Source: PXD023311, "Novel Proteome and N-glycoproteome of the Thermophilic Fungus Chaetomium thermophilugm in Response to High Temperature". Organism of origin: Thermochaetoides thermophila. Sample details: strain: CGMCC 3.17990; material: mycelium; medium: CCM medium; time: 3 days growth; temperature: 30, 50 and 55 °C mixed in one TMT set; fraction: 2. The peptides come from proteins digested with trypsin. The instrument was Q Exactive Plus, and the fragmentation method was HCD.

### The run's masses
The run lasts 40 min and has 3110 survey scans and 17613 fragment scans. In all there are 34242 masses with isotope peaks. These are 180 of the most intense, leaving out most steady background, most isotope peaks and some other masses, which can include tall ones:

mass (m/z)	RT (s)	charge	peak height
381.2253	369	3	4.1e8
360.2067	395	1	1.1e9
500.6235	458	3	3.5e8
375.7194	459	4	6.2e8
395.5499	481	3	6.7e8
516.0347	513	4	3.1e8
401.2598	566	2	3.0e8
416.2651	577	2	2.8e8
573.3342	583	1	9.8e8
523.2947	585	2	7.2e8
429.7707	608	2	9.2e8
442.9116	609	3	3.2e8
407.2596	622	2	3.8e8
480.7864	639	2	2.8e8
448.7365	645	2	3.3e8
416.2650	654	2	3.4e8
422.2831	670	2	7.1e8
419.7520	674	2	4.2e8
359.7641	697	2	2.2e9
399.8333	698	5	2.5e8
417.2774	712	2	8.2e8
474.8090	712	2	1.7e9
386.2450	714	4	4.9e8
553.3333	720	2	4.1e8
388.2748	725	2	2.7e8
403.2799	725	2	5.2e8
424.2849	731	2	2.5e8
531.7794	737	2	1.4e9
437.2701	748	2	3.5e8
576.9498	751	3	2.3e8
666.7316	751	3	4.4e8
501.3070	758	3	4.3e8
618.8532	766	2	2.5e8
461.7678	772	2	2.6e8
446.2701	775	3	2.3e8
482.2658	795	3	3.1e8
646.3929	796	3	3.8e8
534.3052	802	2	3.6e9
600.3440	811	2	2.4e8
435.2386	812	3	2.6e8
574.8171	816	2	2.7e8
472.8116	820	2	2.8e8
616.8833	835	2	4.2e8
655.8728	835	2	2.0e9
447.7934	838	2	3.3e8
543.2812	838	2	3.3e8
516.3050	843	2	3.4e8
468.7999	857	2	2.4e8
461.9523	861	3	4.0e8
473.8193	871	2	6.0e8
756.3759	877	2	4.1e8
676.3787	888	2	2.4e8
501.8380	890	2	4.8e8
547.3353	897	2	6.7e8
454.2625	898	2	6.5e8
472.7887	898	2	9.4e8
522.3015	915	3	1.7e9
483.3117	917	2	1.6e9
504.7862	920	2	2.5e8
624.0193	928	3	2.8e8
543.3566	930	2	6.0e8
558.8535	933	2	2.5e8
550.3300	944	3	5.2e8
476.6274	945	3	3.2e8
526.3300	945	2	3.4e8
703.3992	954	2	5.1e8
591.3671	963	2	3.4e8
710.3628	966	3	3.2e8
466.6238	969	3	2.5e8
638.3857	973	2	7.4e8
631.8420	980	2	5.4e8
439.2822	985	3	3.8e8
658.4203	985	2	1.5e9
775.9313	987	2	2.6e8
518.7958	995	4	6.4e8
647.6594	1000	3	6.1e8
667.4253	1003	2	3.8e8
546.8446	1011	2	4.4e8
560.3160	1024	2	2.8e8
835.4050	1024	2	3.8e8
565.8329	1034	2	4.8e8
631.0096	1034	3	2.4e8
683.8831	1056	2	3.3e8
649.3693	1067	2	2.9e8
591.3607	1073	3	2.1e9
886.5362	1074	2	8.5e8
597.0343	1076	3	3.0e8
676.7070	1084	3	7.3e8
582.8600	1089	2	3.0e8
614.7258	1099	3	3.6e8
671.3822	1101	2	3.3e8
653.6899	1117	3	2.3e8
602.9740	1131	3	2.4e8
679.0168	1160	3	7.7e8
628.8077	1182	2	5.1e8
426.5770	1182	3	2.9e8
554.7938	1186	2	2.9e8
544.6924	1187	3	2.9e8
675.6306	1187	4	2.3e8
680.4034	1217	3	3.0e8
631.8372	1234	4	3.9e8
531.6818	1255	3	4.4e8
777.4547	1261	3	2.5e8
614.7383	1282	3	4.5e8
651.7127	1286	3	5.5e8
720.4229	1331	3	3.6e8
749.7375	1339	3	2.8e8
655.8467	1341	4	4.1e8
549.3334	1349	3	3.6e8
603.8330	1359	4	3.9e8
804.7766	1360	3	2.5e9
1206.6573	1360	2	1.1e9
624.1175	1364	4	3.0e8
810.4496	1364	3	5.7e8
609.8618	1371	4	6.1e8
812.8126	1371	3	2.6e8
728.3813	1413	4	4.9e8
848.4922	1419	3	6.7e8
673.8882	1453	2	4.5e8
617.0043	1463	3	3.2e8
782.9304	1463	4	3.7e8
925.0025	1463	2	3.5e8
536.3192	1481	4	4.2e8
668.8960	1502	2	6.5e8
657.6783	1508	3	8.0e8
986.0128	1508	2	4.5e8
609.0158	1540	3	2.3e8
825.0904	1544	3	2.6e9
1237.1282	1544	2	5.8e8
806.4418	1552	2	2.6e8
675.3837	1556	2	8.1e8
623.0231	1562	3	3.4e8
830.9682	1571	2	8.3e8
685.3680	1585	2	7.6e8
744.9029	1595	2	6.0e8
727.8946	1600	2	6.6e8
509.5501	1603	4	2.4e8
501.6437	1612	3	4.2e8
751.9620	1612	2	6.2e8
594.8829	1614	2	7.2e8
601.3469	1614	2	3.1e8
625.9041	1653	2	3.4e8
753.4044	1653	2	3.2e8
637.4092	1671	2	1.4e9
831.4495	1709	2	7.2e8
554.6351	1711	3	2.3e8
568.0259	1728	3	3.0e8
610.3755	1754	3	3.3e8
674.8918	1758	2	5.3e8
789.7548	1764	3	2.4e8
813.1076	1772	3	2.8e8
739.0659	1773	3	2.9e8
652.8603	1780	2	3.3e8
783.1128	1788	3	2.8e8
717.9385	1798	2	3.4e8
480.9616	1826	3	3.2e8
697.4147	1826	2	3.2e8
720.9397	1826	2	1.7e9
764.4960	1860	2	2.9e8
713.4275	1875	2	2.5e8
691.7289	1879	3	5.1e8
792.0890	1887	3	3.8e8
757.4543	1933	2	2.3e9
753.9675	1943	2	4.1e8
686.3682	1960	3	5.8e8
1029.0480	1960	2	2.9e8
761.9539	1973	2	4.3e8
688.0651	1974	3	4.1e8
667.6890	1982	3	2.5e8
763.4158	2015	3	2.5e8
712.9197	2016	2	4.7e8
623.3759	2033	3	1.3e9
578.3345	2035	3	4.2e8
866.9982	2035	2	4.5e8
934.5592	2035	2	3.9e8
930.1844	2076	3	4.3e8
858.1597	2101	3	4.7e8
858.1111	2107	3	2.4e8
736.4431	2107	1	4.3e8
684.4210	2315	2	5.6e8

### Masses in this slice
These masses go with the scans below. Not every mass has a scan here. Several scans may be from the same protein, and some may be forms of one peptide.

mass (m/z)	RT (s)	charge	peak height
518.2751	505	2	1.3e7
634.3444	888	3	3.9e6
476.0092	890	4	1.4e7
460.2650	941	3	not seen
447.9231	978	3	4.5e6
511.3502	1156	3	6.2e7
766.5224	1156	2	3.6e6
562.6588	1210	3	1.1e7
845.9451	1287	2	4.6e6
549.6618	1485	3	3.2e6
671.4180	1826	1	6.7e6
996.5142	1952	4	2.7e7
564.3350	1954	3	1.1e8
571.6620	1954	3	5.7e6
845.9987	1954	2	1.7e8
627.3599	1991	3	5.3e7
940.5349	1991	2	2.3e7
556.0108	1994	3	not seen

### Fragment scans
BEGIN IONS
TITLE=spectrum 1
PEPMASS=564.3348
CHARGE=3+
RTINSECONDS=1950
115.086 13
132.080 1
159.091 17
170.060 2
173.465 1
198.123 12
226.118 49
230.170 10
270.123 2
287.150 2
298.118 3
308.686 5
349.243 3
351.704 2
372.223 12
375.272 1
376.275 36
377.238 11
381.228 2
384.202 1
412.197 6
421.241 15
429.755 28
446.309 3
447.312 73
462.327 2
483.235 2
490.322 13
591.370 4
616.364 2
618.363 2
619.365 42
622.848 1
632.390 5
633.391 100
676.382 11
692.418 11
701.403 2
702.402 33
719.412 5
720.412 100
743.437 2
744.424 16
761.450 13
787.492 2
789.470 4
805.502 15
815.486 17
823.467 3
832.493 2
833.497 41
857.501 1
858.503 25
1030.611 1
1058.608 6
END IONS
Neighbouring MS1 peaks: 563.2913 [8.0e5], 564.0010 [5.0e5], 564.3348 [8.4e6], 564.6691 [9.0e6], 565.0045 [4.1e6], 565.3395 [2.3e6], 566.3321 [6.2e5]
Labelled peaks: 376.275 (y1) | 447.312 (y2) | 633.391 (y3) | 761.450 (y4) | 381.228 (y4 2+) | 858.503 (y5) | 429.755 (y5 2+) | 377.238 (b1) | 490.322 (b2) | 619.365 (b3) | 720.412 (b4) | 833.497 (b5) | 1058.608 (b7) | 616.364 (y3-NH3) | 308.686 (y3-NH3 2+) | 743.437 (y4-H2O) | 744.424 (y4-NH3) | 421.241 (y5-NH3 2+) | 702.402 (b4-H2O) | 815.486 (b5-H2O) | 349.243 (a1) | 462.327 (a2) | 591.370 (a3) | 692.418 (a4) | 805.502 (a5) | 1030.611 (a7) | 198.123 (PQ-CO internal) | 226.118 (PQ internal) | 412.197 (PQW internal) | 483.235 (PQWA internal) | 159.091 (immonium W) | 230.170 (intact tag)
Leading candidate: [TMT6plex]-FLETIPQWAK[TMT6plex] 0.99
Source protein: UDP-N-acetylglucosamine diphosphorylase (CTHT_0058610, G0SCW5, Chaetomium thermophilum)

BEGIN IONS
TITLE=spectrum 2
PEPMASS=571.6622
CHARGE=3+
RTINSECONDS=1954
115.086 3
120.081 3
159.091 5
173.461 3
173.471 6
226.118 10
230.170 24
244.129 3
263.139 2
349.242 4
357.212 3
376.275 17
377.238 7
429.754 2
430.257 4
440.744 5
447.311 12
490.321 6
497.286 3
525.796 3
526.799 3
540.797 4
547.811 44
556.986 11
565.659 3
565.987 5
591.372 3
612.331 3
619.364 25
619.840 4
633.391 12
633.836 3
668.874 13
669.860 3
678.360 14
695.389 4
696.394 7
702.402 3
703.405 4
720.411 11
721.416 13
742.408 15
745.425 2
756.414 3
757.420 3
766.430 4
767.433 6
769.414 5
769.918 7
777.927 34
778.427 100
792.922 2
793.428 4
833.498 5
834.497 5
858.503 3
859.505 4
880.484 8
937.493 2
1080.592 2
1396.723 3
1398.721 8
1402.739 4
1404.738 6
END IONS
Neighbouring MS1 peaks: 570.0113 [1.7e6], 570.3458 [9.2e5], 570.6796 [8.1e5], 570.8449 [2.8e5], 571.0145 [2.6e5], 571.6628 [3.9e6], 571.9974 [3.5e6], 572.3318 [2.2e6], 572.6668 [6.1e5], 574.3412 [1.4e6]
Labelled peaks: no assignments
Leading candidate: unidentified

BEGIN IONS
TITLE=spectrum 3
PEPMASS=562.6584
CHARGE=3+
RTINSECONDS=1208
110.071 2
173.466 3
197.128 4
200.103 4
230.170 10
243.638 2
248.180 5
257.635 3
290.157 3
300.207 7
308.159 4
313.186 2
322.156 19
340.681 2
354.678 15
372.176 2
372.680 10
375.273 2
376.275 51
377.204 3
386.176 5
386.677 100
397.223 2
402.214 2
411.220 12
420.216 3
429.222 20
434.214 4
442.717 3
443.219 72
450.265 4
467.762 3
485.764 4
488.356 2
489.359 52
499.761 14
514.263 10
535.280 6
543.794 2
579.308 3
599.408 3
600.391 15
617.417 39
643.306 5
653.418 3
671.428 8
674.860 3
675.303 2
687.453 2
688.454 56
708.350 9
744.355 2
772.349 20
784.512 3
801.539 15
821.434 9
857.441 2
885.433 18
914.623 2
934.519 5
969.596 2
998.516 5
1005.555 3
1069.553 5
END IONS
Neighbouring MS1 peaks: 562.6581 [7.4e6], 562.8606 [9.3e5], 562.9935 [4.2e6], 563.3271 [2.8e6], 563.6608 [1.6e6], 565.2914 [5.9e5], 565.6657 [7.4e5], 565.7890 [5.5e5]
Labelled peaks: 376.275 (y1) | 489.359 (y2) | 617.417 (y3) | 688.454 (y4) | 801.539 (y5) | 914.623 (y6) | 377.204 (b1) | 514.263 (b2) | 257.635 (b2 2+) | 643.306 (b3) | 322.156 (b3 2+) | 772.349 (b4) | 386.677 (b4 2+) | 885.433 (b5) | 443.219 (b5 2+) | 998.516 (b6) | 499.761 (b6 2+) | 1069.553 (b7) | 535.280 (b7 2+) | 599.408 (y3-H2O) | 600.391 (y3-NH3) | 671.428 (y4-NH3) | 784.512 (y5-NH3) | 450.265 (b2-CH4SO) | 579.308 (b3-CH4SO) | 708.350 (b4-CH4SO) | 821.434 (b5-CH4SO) | 434.214 (b5-H2O 2+) | 934.519 (b6-CH4SO) | 1005.555 (b7-CH4SO) | 744.355 (a4) | 857.441 (a5) | 200.103 (AQ internal) | 313.186 (LAQ internal) | 372.176 (EEL internal) | 110.071 (immonium H) | 230.170 (intact tag)
Leading candidate: [TMT6plex]-M[Oxidation]HEELLAQLK[TMT6plex] 0.99
Source protein: Uncharacterized protein (CTHT_0049630, G0SBB5, Chaetomium thermophilum)

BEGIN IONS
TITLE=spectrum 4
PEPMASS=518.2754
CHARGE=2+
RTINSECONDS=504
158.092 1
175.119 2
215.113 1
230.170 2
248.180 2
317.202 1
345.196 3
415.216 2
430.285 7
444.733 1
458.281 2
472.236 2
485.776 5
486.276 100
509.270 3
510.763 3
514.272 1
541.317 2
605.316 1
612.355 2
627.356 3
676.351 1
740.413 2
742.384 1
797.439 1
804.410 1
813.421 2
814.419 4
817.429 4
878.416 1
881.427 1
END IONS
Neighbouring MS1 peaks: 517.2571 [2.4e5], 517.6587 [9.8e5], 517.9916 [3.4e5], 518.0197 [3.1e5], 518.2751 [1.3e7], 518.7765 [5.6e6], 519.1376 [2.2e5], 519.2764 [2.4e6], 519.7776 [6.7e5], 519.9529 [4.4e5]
Labelled peaks: 175.119 (y1) | 345.196 (b1) | 458.281 (b2) | 605.316 (b3) | 676.351 (b4) | 804.410 (b5) | 158.092 (y1-NH3) | 215.113 (y2-NH3) | 514.272 (y5-CH4SO) | 627.356 (y6-CH4SO) | 541.317 (b3-CH4SO) | 612.355 (b4-CH4SO) | 740.413 (b5-CH4SO) | 797.439 (b6-CH4SO) | 317.202 (a1) | 430.285 (a2) | 486.276 (precursor-CH4SO 2+) | 509.270 (precursor-H2O 2+) | 230.170 (intact tag)
Leading candidate: [TMT6plex]-DIM[Oxidation]AQGR 0.90
Source protein: UDP-N-acetylglucosamine diphosphorylase (CTHT_0058610, G0SCW5, Chaetomium thermophilum)

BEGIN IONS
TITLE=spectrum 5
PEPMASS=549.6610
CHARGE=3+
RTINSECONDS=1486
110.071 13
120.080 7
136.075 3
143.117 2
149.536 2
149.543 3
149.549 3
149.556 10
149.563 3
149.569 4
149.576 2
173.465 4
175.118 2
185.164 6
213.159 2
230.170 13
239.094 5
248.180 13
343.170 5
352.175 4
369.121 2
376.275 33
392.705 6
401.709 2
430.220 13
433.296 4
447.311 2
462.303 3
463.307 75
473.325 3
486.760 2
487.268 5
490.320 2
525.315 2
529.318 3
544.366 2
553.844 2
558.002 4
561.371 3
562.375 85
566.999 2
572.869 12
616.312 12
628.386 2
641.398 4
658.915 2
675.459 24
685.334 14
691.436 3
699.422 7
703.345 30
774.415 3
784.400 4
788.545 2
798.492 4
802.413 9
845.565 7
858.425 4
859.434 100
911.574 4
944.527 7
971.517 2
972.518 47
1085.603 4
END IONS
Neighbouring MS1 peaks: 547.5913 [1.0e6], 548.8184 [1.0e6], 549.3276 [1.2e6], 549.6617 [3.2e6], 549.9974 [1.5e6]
Labelled peaks: 376.275 (y1) | 463.307 (y2) | 562.375 (y3) | 675.459 (y4) | 788.545 (y5) | 845.565 (y6) | 487.268 (b3) | 616.312 (b4) | 703.345 (b5) | 802.413 (b6) | 859.434 (b7) | 972.518 (b8) | 1085.603 (b9) | 544.366 (y3-H2O) | 685.334 (b5-H2O) | 784.400 (b6-H2O) | 774.415 (a6) | 944.527 (a8) | 185.164 (IV-CO internal) | 213.159 (IV internal) | 230.170 (intact tag)
Leading candidate: [TMT6plex]-N[Deamidated]AAESVGLIVSK[TMT6plex] 0.98
Source protein: UDP-N-acetylglucosamine diphosphorylase (CTHT_0058610, G0SCW5, Chaetomium thermophilum)

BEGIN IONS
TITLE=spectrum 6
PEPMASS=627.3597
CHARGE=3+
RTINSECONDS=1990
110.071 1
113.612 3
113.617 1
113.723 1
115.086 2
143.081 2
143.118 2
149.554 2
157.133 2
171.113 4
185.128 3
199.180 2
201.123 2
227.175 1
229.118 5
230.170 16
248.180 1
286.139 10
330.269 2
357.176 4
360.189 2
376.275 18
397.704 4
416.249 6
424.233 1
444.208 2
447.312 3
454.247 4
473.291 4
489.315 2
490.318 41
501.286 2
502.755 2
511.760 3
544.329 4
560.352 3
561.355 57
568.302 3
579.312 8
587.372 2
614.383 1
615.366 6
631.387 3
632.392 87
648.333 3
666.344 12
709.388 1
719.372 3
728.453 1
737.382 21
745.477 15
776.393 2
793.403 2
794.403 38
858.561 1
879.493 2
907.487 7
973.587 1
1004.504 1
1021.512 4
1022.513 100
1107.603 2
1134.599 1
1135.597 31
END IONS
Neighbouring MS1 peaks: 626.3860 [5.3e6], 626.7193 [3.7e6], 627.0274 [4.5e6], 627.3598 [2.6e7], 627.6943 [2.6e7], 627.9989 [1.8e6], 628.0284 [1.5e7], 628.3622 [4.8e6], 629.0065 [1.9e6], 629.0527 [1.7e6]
Labelled peaks: 376.275 (y1) | 490.318 (y2) | 561.355 (y3) | 632.392 (y4) | 745.477 (y5) | 858.561 (y6) | 973.587 (y7) | 416.249 (b1) | 579.312 (b2) | 666.344 (b3) | 737.382 (b4) | 794.403 (b5) | 907.487 (b6) | 1022.513 (b7) | 1135.597 (b8) | 473.291 (y2-NH3) | 544.329 (y3-NH3) | 614.383 (y4-H2O) | 615.366 (y4-NH3) | 728.453 (y5-NH3) | 648.333 (b3-H2O) | 719.372 (b4-H2O) | 776.393 (b5-H2O) | 1004.504 (b7-H2O) | 709.388 (a4) | 879.493 (a6) | 1107.603 (a8) | 115.086 (AA-CO internal) | 143.081 (AA internal) | 143.118 (GL-CO internal) | 157.133 (IA-CO internal) | 171.113 (GL internal) | 185.128 (IA internal) | 199.180 (LI-CO internal) | 201.123 (LD-CO internal) | 227.175 (LI internal) | 229.118 (LD internal) | 286.139 (GLD internal) | 357.176 (AGLD internal) | 230.170 (intact tag)
Leading candidate: [TMT6plex]-WYSAGLDLIAANK[TMT6plex] 0.99
Source protein: UDP-N-acetylglucosamine diphosphorylase (CTHT_0058610, G0SCW5, Chaetomium thermophilum)

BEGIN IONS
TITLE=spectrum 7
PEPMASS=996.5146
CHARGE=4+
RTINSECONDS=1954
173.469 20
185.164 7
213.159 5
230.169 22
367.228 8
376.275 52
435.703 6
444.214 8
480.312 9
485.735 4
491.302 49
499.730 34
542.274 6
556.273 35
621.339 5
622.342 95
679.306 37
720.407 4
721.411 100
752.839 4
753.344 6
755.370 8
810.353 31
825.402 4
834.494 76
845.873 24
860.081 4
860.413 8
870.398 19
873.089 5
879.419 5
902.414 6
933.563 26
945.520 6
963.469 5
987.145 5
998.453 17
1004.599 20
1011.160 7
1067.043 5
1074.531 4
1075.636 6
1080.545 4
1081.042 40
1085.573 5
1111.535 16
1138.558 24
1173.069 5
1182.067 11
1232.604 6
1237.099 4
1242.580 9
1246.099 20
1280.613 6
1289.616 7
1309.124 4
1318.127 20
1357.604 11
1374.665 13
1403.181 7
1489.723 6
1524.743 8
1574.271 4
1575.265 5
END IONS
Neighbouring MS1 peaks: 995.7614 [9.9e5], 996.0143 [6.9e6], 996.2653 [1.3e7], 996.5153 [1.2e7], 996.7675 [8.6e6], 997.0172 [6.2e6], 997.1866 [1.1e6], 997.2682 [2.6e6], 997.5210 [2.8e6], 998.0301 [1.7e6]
Labelled peaks: 376.275 (y1) | 491.302 (y2) | 622.342 (y3) | 721.411 (y4) | 834.494 (y5) | 933.563 (y6) | 1004.599 (y7) | 1075.636 (y8) | 367.228 (b1) | 480.312 (b2) | 755.370 (b4) | 870.398 (b5) | 435.703 (b5 2+) | 998.453 (b6) | 499.730 (b6 2+) | 1111.535 (b7) | 556.273 (b7 2+) | 1242.580 (b8) | 1357.604 (b9) | 679.306 (b9 2+) | 752.839 (b10 2+) | 810.353 (b11 2+) | 845.873 (b12 2+) | 902.414 (b13 2+) | 1081.042 (b14 2+) | 1138.558 (b15 2+) | 1182.067 (b16 2+) | 1246.099 (b17 2+) | 1289.616 (b18 2+) | 860.081 (b18 3+) | 1318.127 (b19 2+) | 1374.665 (b20 2+) | 1403.181 (b21 2+) | 1524.743 (b24 2+) | 1574.271 (b25 2+) | 1173.069 (b16-H2O 2+) | 1237.099 (b17-H2O 2+) | 1280.613 (b18-H2O 2+) | 1309.124 (b19-H2O 2+) | 185.164 (VI-CO internal) | 213.159 (VI internal) | 230.169 (intact tag) | 753.344 (b10 2+ isotope) | 860.413 (b18 3+ isotope)
Leading candidate: [TMT6plex]-HIC[Carbamidomethyl]DDQLMDFDALK[TMT6plex]DSQSGLGTAAVIVMDK[TMT6plex] at M+2 0.99
Source protein: NADH dehydrogenase [ubiquinone] flavoprotein 1, mitochondrial (CTHT_0040970, G0SA46, Chaetomium thermophilum)

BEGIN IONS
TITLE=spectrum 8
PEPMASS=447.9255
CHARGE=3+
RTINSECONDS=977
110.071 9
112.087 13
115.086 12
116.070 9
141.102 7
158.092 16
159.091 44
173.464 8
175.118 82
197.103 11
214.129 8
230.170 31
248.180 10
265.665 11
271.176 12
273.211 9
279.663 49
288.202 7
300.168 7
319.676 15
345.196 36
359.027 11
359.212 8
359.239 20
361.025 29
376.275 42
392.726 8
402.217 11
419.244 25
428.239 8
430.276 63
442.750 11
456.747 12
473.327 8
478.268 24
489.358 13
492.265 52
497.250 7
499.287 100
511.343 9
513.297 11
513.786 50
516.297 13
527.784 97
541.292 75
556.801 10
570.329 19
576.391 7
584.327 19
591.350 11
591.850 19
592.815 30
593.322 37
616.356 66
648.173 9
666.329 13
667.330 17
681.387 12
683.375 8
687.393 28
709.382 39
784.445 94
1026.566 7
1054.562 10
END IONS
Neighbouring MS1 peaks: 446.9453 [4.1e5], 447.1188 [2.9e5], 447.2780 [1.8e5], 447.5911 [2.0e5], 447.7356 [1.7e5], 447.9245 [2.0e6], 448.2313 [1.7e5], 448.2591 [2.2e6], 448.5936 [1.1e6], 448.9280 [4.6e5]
Labelled peaks: 175.118 (y1) | 288.202 (y2) | 359.239 (y3) | 430.276 (y4) | 616.356 (y5) | 687.393 (y6) | 784.445 (y7) | 392.726 (y7 2+) | 499.287 (y9 2+) | 345.196 (b1) | 402.217 (b2) | 279.663 (b3 2+) | 456.747 (b6 2+) | 492.265 (b7 2+) | 1054.562 (b8) | 527.784 (b8 2+) | 584.327 (b9 2+) | 158.092 (y1-NH3) | 271.176 (y2-NH3) | 300.168 (y5-NH3 2+) | 541.292 (b3-NH3) | 319.676 (b4-NH3 2+) | 709.382 (b5-NH3) | 1026.566 (a8) | 214.129 (GR internal) | 497.250 (PAWAA internal) | 112.087 (immonium R-NH3) | 159.091 (immonium W) | 230.170 (intact tag)
Leading candidate: [TMT6plex]-DGRPAWAAIR 0.99
Source protein: chitin synthase (CTHT_0030070, G0S3N9, Chaetomium thermophilum)

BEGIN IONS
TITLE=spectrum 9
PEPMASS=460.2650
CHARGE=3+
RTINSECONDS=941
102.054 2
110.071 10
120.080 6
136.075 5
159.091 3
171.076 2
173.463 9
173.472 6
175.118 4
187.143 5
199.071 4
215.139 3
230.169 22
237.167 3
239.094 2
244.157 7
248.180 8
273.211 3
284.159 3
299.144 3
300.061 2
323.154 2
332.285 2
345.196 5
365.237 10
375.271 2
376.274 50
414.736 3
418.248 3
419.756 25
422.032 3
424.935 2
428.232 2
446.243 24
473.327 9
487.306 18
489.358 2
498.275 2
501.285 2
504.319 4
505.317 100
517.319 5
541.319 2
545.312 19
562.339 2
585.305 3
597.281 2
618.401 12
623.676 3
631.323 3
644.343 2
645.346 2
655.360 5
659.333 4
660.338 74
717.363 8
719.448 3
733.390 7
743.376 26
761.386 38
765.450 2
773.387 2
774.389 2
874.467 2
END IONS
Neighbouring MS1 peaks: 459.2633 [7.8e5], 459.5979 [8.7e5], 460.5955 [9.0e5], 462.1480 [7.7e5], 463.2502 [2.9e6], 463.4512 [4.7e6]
Labelled peaks: 376.274 (y1) | 505.317 (y2) | 618.401 (y3) | 719.448 (y4) | 345.196 (b1) | 446.243 (b2) | 545.312 (b3) | 660.338 (b4) | 761.386 (b5) | 874.467 (b6) | 487.306 (y2-H2O) | 244.157 (y2-H2O 2+) | 428.232 (b2-H2O) | 743.376 (b5-H2O) | 418.248 (a2) | 517.319 (a3) | 733.390 (a5) | 187.143 (TI-CO internal) | 215.139 (TI internal) | 102.054 (immonium E) | 230.169 (intact tag)
Leading candidate: [TMT6plex]-DTVDTIEK[TMT6plex] 0.99
Source protein: Glycogen [starch] synthase (CTHT_0028430, G0S7Q3, Chaetomium thermophilum)

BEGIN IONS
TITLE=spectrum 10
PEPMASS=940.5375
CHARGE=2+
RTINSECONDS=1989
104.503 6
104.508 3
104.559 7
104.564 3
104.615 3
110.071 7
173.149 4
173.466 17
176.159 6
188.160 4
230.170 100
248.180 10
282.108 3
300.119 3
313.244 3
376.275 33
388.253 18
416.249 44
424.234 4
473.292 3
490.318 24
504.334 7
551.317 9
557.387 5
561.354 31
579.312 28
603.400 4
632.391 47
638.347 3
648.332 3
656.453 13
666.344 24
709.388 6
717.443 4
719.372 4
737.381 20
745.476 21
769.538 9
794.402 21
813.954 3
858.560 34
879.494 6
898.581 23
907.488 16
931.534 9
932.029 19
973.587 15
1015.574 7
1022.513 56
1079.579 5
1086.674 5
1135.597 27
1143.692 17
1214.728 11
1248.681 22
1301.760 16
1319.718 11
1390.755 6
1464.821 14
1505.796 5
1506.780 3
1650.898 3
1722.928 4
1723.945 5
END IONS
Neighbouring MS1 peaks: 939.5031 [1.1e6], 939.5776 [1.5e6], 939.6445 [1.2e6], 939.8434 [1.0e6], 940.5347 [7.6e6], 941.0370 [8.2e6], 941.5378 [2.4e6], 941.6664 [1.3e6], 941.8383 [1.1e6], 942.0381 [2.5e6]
The same neutral mass as scan 6, at another charge and at about the same time. The peaks in common include that scan's b8, y1, y2, y3, y4, y5, y6 and y7.
Labelled peaks: 376.275 (y1) | 490.318 (y2) | 561.354 (y3) | 632.391 (y4) | 745.476 (y5) | 858.560 (y6) | 973.587 (y7) | 1086.674 (y8) | 1143.692 (y9) | 1214.728 (y10) | 1301.760 (y11) | 1464.821 (y12) | 416.249 (b1) | 579.312 (b2) | 666.344 (b3) | 737.381 (b4) | 794.402 (b5) | 907.488 (b6) | 1022.513 (b7) | 1135.597 (b8) | 1248.681 (b9) | 1319.718 (b10) | 1390.755 (b11) | 473.292 (y2-NH3) | 648.332 (b3-H2O) | 719.372 (b4-H2O) | 388.253 (a1) | 551.317 (a2) | 638.347 (a3) | 709.388 (a4) | 879.494 (a6) | 931.534 (precursor-H2O 2+) | 932.029 (precursor-NH3 2+) | 230.170 (intact tag)
Leading candidate: [TMT6plex]-WYSAGLDLIAANK[TMT6plex] 0.99
Source protein: UDP-N-acetylglucosamine diphosphorylase (CTHT_0058610, G0SCW5, Chaetomium thermophilum)

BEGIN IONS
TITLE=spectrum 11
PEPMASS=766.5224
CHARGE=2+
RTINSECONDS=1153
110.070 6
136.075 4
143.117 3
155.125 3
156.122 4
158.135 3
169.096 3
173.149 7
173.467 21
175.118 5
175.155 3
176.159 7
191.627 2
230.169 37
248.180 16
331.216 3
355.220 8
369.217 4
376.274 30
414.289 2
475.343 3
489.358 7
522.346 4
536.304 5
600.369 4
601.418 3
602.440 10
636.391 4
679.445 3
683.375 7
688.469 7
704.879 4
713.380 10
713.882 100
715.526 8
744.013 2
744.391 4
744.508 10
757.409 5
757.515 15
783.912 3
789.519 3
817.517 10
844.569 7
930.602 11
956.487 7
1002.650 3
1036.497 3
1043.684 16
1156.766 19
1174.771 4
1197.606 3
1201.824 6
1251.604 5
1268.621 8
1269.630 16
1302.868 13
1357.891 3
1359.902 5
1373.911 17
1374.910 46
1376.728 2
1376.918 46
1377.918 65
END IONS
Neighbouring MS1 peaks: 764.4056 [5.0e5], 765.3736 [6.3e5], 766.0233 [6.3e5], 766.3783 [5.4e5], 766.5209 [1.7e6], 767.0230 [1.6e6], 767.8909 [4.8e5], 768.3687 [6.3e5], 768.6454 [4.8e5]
Labelled peaks: 376.274 (y1) | 489.358 (y2) | 602.440 (y3) | 715.526 (y4) | 844.569 (y5) | 1201.824 (y6) | 601.418 (y6 2+) | 331.216 (b1) | 688.469 (b2) | 817.517 (b3) | 930.602 (b4) | 1043.684 (b5) | 522.346 (b5 2+) | 1156.766 (b6) | 789.519 (a3) | 757.515 (precursor-H2O 2+) | 230.169 (intact tag)
Leading candidate: [TMT6plex]-TK[TMT6plex]EILLK[TMT6plex] 0.99
Source protein: NADH dehydrogenase [ubiquinone] flavoprotein 1, mitochondrial (CTHT_0040970, G0SA46, Chaetomium thermophilum)

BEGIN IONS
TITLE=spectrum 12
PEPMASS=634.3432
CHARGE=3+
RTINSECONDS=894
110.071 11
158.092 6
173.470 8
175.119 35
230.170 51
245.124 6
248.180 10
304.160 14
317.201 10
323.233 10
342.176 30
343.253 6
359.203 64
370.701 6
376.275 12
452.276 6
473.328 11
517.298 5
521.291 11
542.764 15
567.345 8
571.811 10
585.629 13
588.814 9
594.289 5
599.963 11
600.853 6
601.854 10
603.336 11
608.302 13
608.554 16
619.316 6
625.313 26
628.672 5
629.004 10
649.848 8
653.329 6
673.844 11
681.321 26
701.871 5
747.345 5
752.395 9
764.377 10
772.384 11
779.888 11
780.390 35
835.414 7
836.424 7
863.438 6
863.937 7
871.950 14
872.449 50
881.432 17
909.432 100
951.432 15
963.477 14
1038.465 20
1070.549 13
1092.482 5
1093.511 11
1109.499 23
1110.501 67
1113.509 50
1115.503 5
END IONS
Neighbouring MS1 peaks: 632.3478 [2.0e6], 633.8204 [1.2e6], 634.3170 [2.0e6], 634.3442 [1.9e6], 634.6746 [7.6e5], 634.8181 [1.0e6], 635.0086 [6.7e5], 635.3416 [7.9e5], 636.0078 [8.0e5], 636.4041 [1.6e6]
Labelled peaks: 376.275 (y1) | 323.233 (y3 2+) | 452.276 (y5 2+) | 649.848 (y8 2+) | 779.888 (y10 2+) | 343.253 (b1) | 603.336 (b3) | 370.701 (b4 2+) | 628.672 (precursor-NH3 3+) | 110.071 (immonium H) | 230.170 (intact tag) | 629.004 (precursor-NH3 3+ isotope)
Leading candidate: [TMT6plex]-LMEHEEEEIRK[TMT6plex] 0.90
Source protein: Putative nucleotide exchange factor (CTHT_0062080, G0SE16, Chaetomium thermophilum)
Further peaks fit a co-eluting peptide: [TMT6plex]-SGFC[Carbamidomethyl]VEPSR, charge 2, m/z 634.32; its peaks: 175.119 (y1) | 359.203 (y3) | 521.291 (b3) | 681.321 (b4) | 747.345 (y6) | 780.390 (b5) | 909.432 (b6) | 951.432 (y8) | 1093.511 (b8)

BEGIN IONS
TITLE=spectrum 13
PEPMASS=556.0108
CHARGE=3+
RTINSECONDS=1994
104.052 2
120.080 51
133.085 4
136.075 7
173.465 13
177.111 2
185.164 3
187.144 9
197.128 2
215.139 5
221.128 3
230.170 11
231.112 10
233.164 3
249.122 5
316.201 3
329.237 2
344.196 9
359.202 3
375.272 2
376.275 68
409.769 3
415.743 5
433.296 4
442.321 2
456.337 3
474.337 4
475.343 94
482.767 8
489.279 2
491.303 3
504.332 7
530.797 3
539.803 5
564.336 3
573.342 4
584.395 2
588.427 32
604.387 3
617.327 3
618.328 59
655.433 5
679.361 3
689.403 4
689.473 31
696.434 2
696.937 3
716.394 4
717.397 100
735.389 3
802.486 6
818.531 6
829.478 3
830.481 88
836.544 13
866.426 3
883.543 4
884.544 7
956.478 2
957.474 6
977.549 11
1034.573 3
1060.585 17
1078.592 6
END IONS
Labelled peaks: 376.275 (y1) | 475.343 (y2) | 588.427 (y3) | 689.473 (y4) | 836.544 (y5) | 329.237 (b1) | 618.328 (b4) | 717.397 (b5) | 830.481 (b6) | 977.549 (b7) | 1078.592 (b8) | 818.531 (y5-H2O) | 409.769 (y5-H2O 2+) | 1060.585 (b8-H2O) | 689.403 (a5) | 802.486 (a6) | 187.144 (TL-CO internal) | 197.128 (TL-H2O internal) | 215.139 (TL internal) | 221.128 (FT-CO internal) | 231.112 (FT-H2O internal) | 249.122 (FT internal) | 120.080 (immonium F) | 230.170 (intact tag)
Leading candidate: [TMT6plex]-VSSDVLFTLVK[TMT6plex] 0.99
Source protein: von Willebrand domain-containing protein (CTHT_0003900, G0RZR5, Chaetomium thermophilum)

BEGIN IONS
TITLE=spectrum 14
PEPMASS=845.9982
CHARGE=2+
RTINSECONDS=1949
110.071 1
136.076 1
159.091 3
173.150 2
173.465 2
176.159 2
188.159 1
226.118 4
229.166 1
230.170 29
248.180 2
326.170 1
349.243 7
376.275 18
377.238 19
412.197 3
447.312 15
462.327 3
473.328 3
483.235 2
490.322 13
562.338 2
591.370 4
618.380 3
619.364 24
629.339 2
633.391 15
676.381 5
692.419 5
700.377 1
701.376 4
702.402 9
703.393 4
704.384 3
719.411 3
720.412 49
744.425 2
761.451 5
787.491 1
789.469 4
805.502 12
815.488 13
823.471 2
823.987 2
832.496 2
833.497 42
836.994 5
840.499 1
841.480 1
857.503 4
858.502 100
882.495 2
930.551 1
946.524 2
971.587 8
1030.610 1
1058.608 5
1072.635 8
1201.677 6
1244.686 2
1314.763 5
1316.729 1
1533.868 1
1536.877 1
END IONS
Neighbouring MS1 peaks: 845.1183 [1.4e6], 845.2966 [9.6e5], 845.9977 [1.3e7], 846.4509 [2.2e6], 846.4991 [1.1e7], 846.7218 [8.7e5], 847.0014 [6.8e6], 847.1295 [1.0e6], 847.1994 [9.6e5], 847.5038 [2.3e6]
Same neutral mass as scan 1, in a different charge state and at about the same time. Shared peaks include that scan's b4, b5, b7, y1, y2, y3, y4 and y5.
Labelled peaks: 376.275 (y1) | 447.312 (y2) | 633.391 (y3) | 761.451 (y4) | 858.502 (y5) | 971.587 (y6) | 1072.635 (y7) | 1201.677 (y8) | 1314.763 (y9) | 377.238 (b1) | 490.322 (b2) | 619.364 (b3) | 720.412 (b4) | 833.497 (b5) | 930.551 (b6) | 1058.608 (b7) | 1244.686 (b8) | 744.425 (y4-NH3) | 841.480 (y5-NH3) | 702.402 (b4-H2O) | 815.488 (b5-H2O) | 349.243 (a1) | 462.327 (a2) | 591.370 (a3) | 692.419 (a4) | 805.502 (a5) | 1030.610 (a7) | 836.994 (precursor-H2O 2+) | 226.118 (PQ internal) | 412.197 (PQW internal) | 483.235 (PQWA internal) | 159.091 (immonium W) | 230.170 (intact tag)
Leading candidate: [TMT6plex]-FLETIPQWAK[TMT6plex] 0.99
Source protein: UDP-N-acetylglucosamine diphosphorylase (CTHT_0058610, G0SCW5, Chaetomium thermophilum)

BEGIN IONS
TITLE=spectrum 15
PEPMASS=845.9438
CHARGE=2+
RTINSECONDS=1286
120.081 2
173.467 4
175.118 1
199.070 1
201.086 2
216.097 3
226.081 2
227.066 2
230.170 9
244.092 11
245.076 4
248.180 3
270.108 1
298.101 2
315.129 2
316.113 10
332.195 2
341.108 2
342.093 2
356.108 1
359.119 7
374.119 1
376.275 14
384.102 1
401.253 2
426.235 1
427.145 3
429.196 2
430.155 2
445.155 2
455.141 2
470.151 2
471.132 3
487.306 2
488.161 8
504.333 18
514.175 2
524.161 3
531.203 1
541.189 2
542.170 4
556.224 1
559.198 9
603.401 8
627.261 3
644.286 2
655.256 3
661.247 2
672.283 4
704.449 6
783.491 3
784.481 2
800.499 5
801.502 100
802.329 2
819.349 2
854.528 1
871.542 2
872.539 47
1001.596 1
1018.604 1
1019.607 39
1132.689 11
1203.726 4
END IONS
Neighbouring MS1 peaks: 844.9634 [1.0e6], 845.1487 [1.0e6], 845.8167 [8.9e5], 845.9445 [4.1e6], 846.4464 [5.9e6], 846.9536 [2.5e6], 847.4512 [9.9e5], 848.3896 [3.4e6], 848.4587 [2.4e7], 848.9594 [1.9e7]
Labelled peaks: 376.275 (y1) | 504.333 (y2) | 603.401 (y3) | 704.449 (y4) | 801.502 (y5) | 872.539 (y6) | 1019.607 (y7) | 1132.689 (y8) | 1203.726 (y9) | 244.092 (b2) | 359.119 (b3) | 488.161 (b4) | 559.198 (b5) | 672.283 (b6) | 819.349 (b7) | 487.306 (y2-NH3) | 783.491 (y5-H2O) | 784.481 (y5-NH3) | 854.528 (y6-H2O) | 1001.596 (y7-H2O) | 226.081 (b2-H2O) | 227.066 (b2-NH3) | 341.108 (b3-H2O) | 342.093 (b3-NH3) | 470.151 (b4-H2O) | 471.132 (b4-NH3) | 541.189 (b5-H2O) | 542.170 (b5-NH3) | 655.256 (b6-NH3) | 802.329 (b7-NH3) | 216.097 (a2) | 531.203 (a5) | 644.286 (a6) | 201.086 (EA internal) | 245.076 (ED internal) | 298.101 (DEA-H2O internal) | 316.113 (DEA internal) | 332.195 (ALF internal) | 356.108 (EDE-H2O internal) | 374.119 (EDE internal) | 426.235 (PTVQ internal) | 429.196 (DEAL internal) | 445.155 (EDEA internal) | 120.081 (immonium F) | 230.170 (intact tag)
Leading candidate: NEDEALFAPTVQK[TMT6plex] 0.99
Source protein: Hyaluronan/mRNA-binding protein domain-containing protein (CTHT_0022330, G0S428, Chaetomium thermophilum)

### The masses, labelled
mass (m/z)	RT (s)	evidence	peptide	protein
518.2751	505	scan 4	[TMT6plex]-DIM[Oxidation]AQGR	UDP-N-acetylglucosamine diphosphorylase (G0SCW5)
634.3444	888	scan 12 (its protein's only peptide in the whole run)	[TMT6plex]-LMEHEEEEIRK[TMT6plex]	Putative nucleotide exchange factor (G0SE16) (rests on one peptide)
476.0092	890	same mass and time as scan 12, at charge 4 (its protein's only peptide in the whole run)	[TMT6plex]-LMEHEEEEIRK[TMT6plex]	Putative nucleotide exchange factor (G0SE16) (rests on one peptide)
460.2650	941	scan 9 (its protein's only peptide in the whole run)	[TMT6plex]-DTVDTIEK[TMT6plex]	Glycogen [starch] synthase (G0S7Q3) (rests on one peptide)
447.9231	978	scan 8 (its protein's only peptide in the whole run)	[TMT6plex]-DGRPAWAAIR	chitin synthase (G0S3N9) (rests on one peptide)
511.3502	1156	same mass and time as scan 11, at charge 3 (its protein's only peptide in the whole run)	[TMT6plex]-TK[TMT6plex]EILLK[TMT6plex]	NADH dehydrogenase [ubiquinone] flavoprotein 1, mitochondrial (G0SA46) (rests on one peptide)
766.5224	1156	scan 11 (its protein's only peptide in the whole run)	[TMT6plex]-TK[TMT6plex]EILLK[TMT6plex]	NADH dehydrogenase [ubiquinone] flavoprotein 1, mitochondrial (G0SA46) (rests on one peptide)
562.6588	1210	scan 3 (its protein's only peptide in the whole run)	[TMT6plex]-M[Oxidation]HEELLAQLK[TMT6plex]	Uncharacterized protein (G0SBB5) (rests on one peptide)
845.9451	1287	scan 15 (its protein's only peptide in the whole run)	NEDEALFAPTVQK[TMT6plex]	Hyaluronan/mRNA-binding protein domain-containing protein (G0S428) (rests on one peptide)
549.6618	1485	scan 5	[TMT6plex]-N[Deamidated]AAESVGLIVSK[TMT6plex]	UDP-N-acetylglucosamine diphosphorylase (G0SCW5)
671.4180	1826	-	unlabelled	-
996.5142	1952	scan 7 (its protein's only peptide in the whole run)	[TMT6plex]-HIC[Carbamidomethyl]DDQLMDFDALK[TMT6plex]DSQSGLGTAAVIVMDK[TMT6plex] at M+2	NADH dehydrogenase [ubiquinone] flavoprotein 1, mitochondrial (G0SA46) (rests on one peptide)
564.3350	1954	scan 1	[TMT6plex]-FLETIPQWAK[TMT6plex]	UDP-N-acetylglucosamine diphosphorylase (G0SCW5)
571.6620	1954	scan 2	unlabelled	-
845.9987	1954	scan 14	[TMT6plex]-FLETIPQWAK[TMT6plex]	UDP-N-acetylglucosamine diphosphorylase (G0SCW5)
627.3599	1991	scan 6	[TMT6plex]-WYSAGLDLIAANK[TMT6plex]	UDP-N-acetylglucosamine diphosphorylase (G0SCW5)
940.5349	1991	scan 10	[TMT6plex]-WYSAGLDLIAANK[TMT6plex]	UDP-N-acetylglucosamine diphosphorylase (G0SCW5)
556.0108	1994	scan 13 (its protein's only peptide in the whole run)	[TMT6plex]-VSSDVLFTLVK[TMT6plex]	von Willebrand domain-containing protein (G0RZR5) (rests on one peptide)

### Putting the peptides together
- Scans 1, 4, 5, 6, 10 and 14: 4 peptides of UDP-N-acetylglucosamine diphosphorylase (CTHT_0058610, G0SCW5, Chaetomium thermophilum). These scans cover residues 98-110, 292-303, 347-356 and 435-441 of its 486 residues.
- Scans 7 and 11: 2 peptides of NADH dehydrogenase [ubiquinone] flavoprotein 1, mitochondrial (CTHT_0040970, G0SA46, Chaetomium thermophilum). These scans cover residues 88-94 and 356-385 of its 507 residues.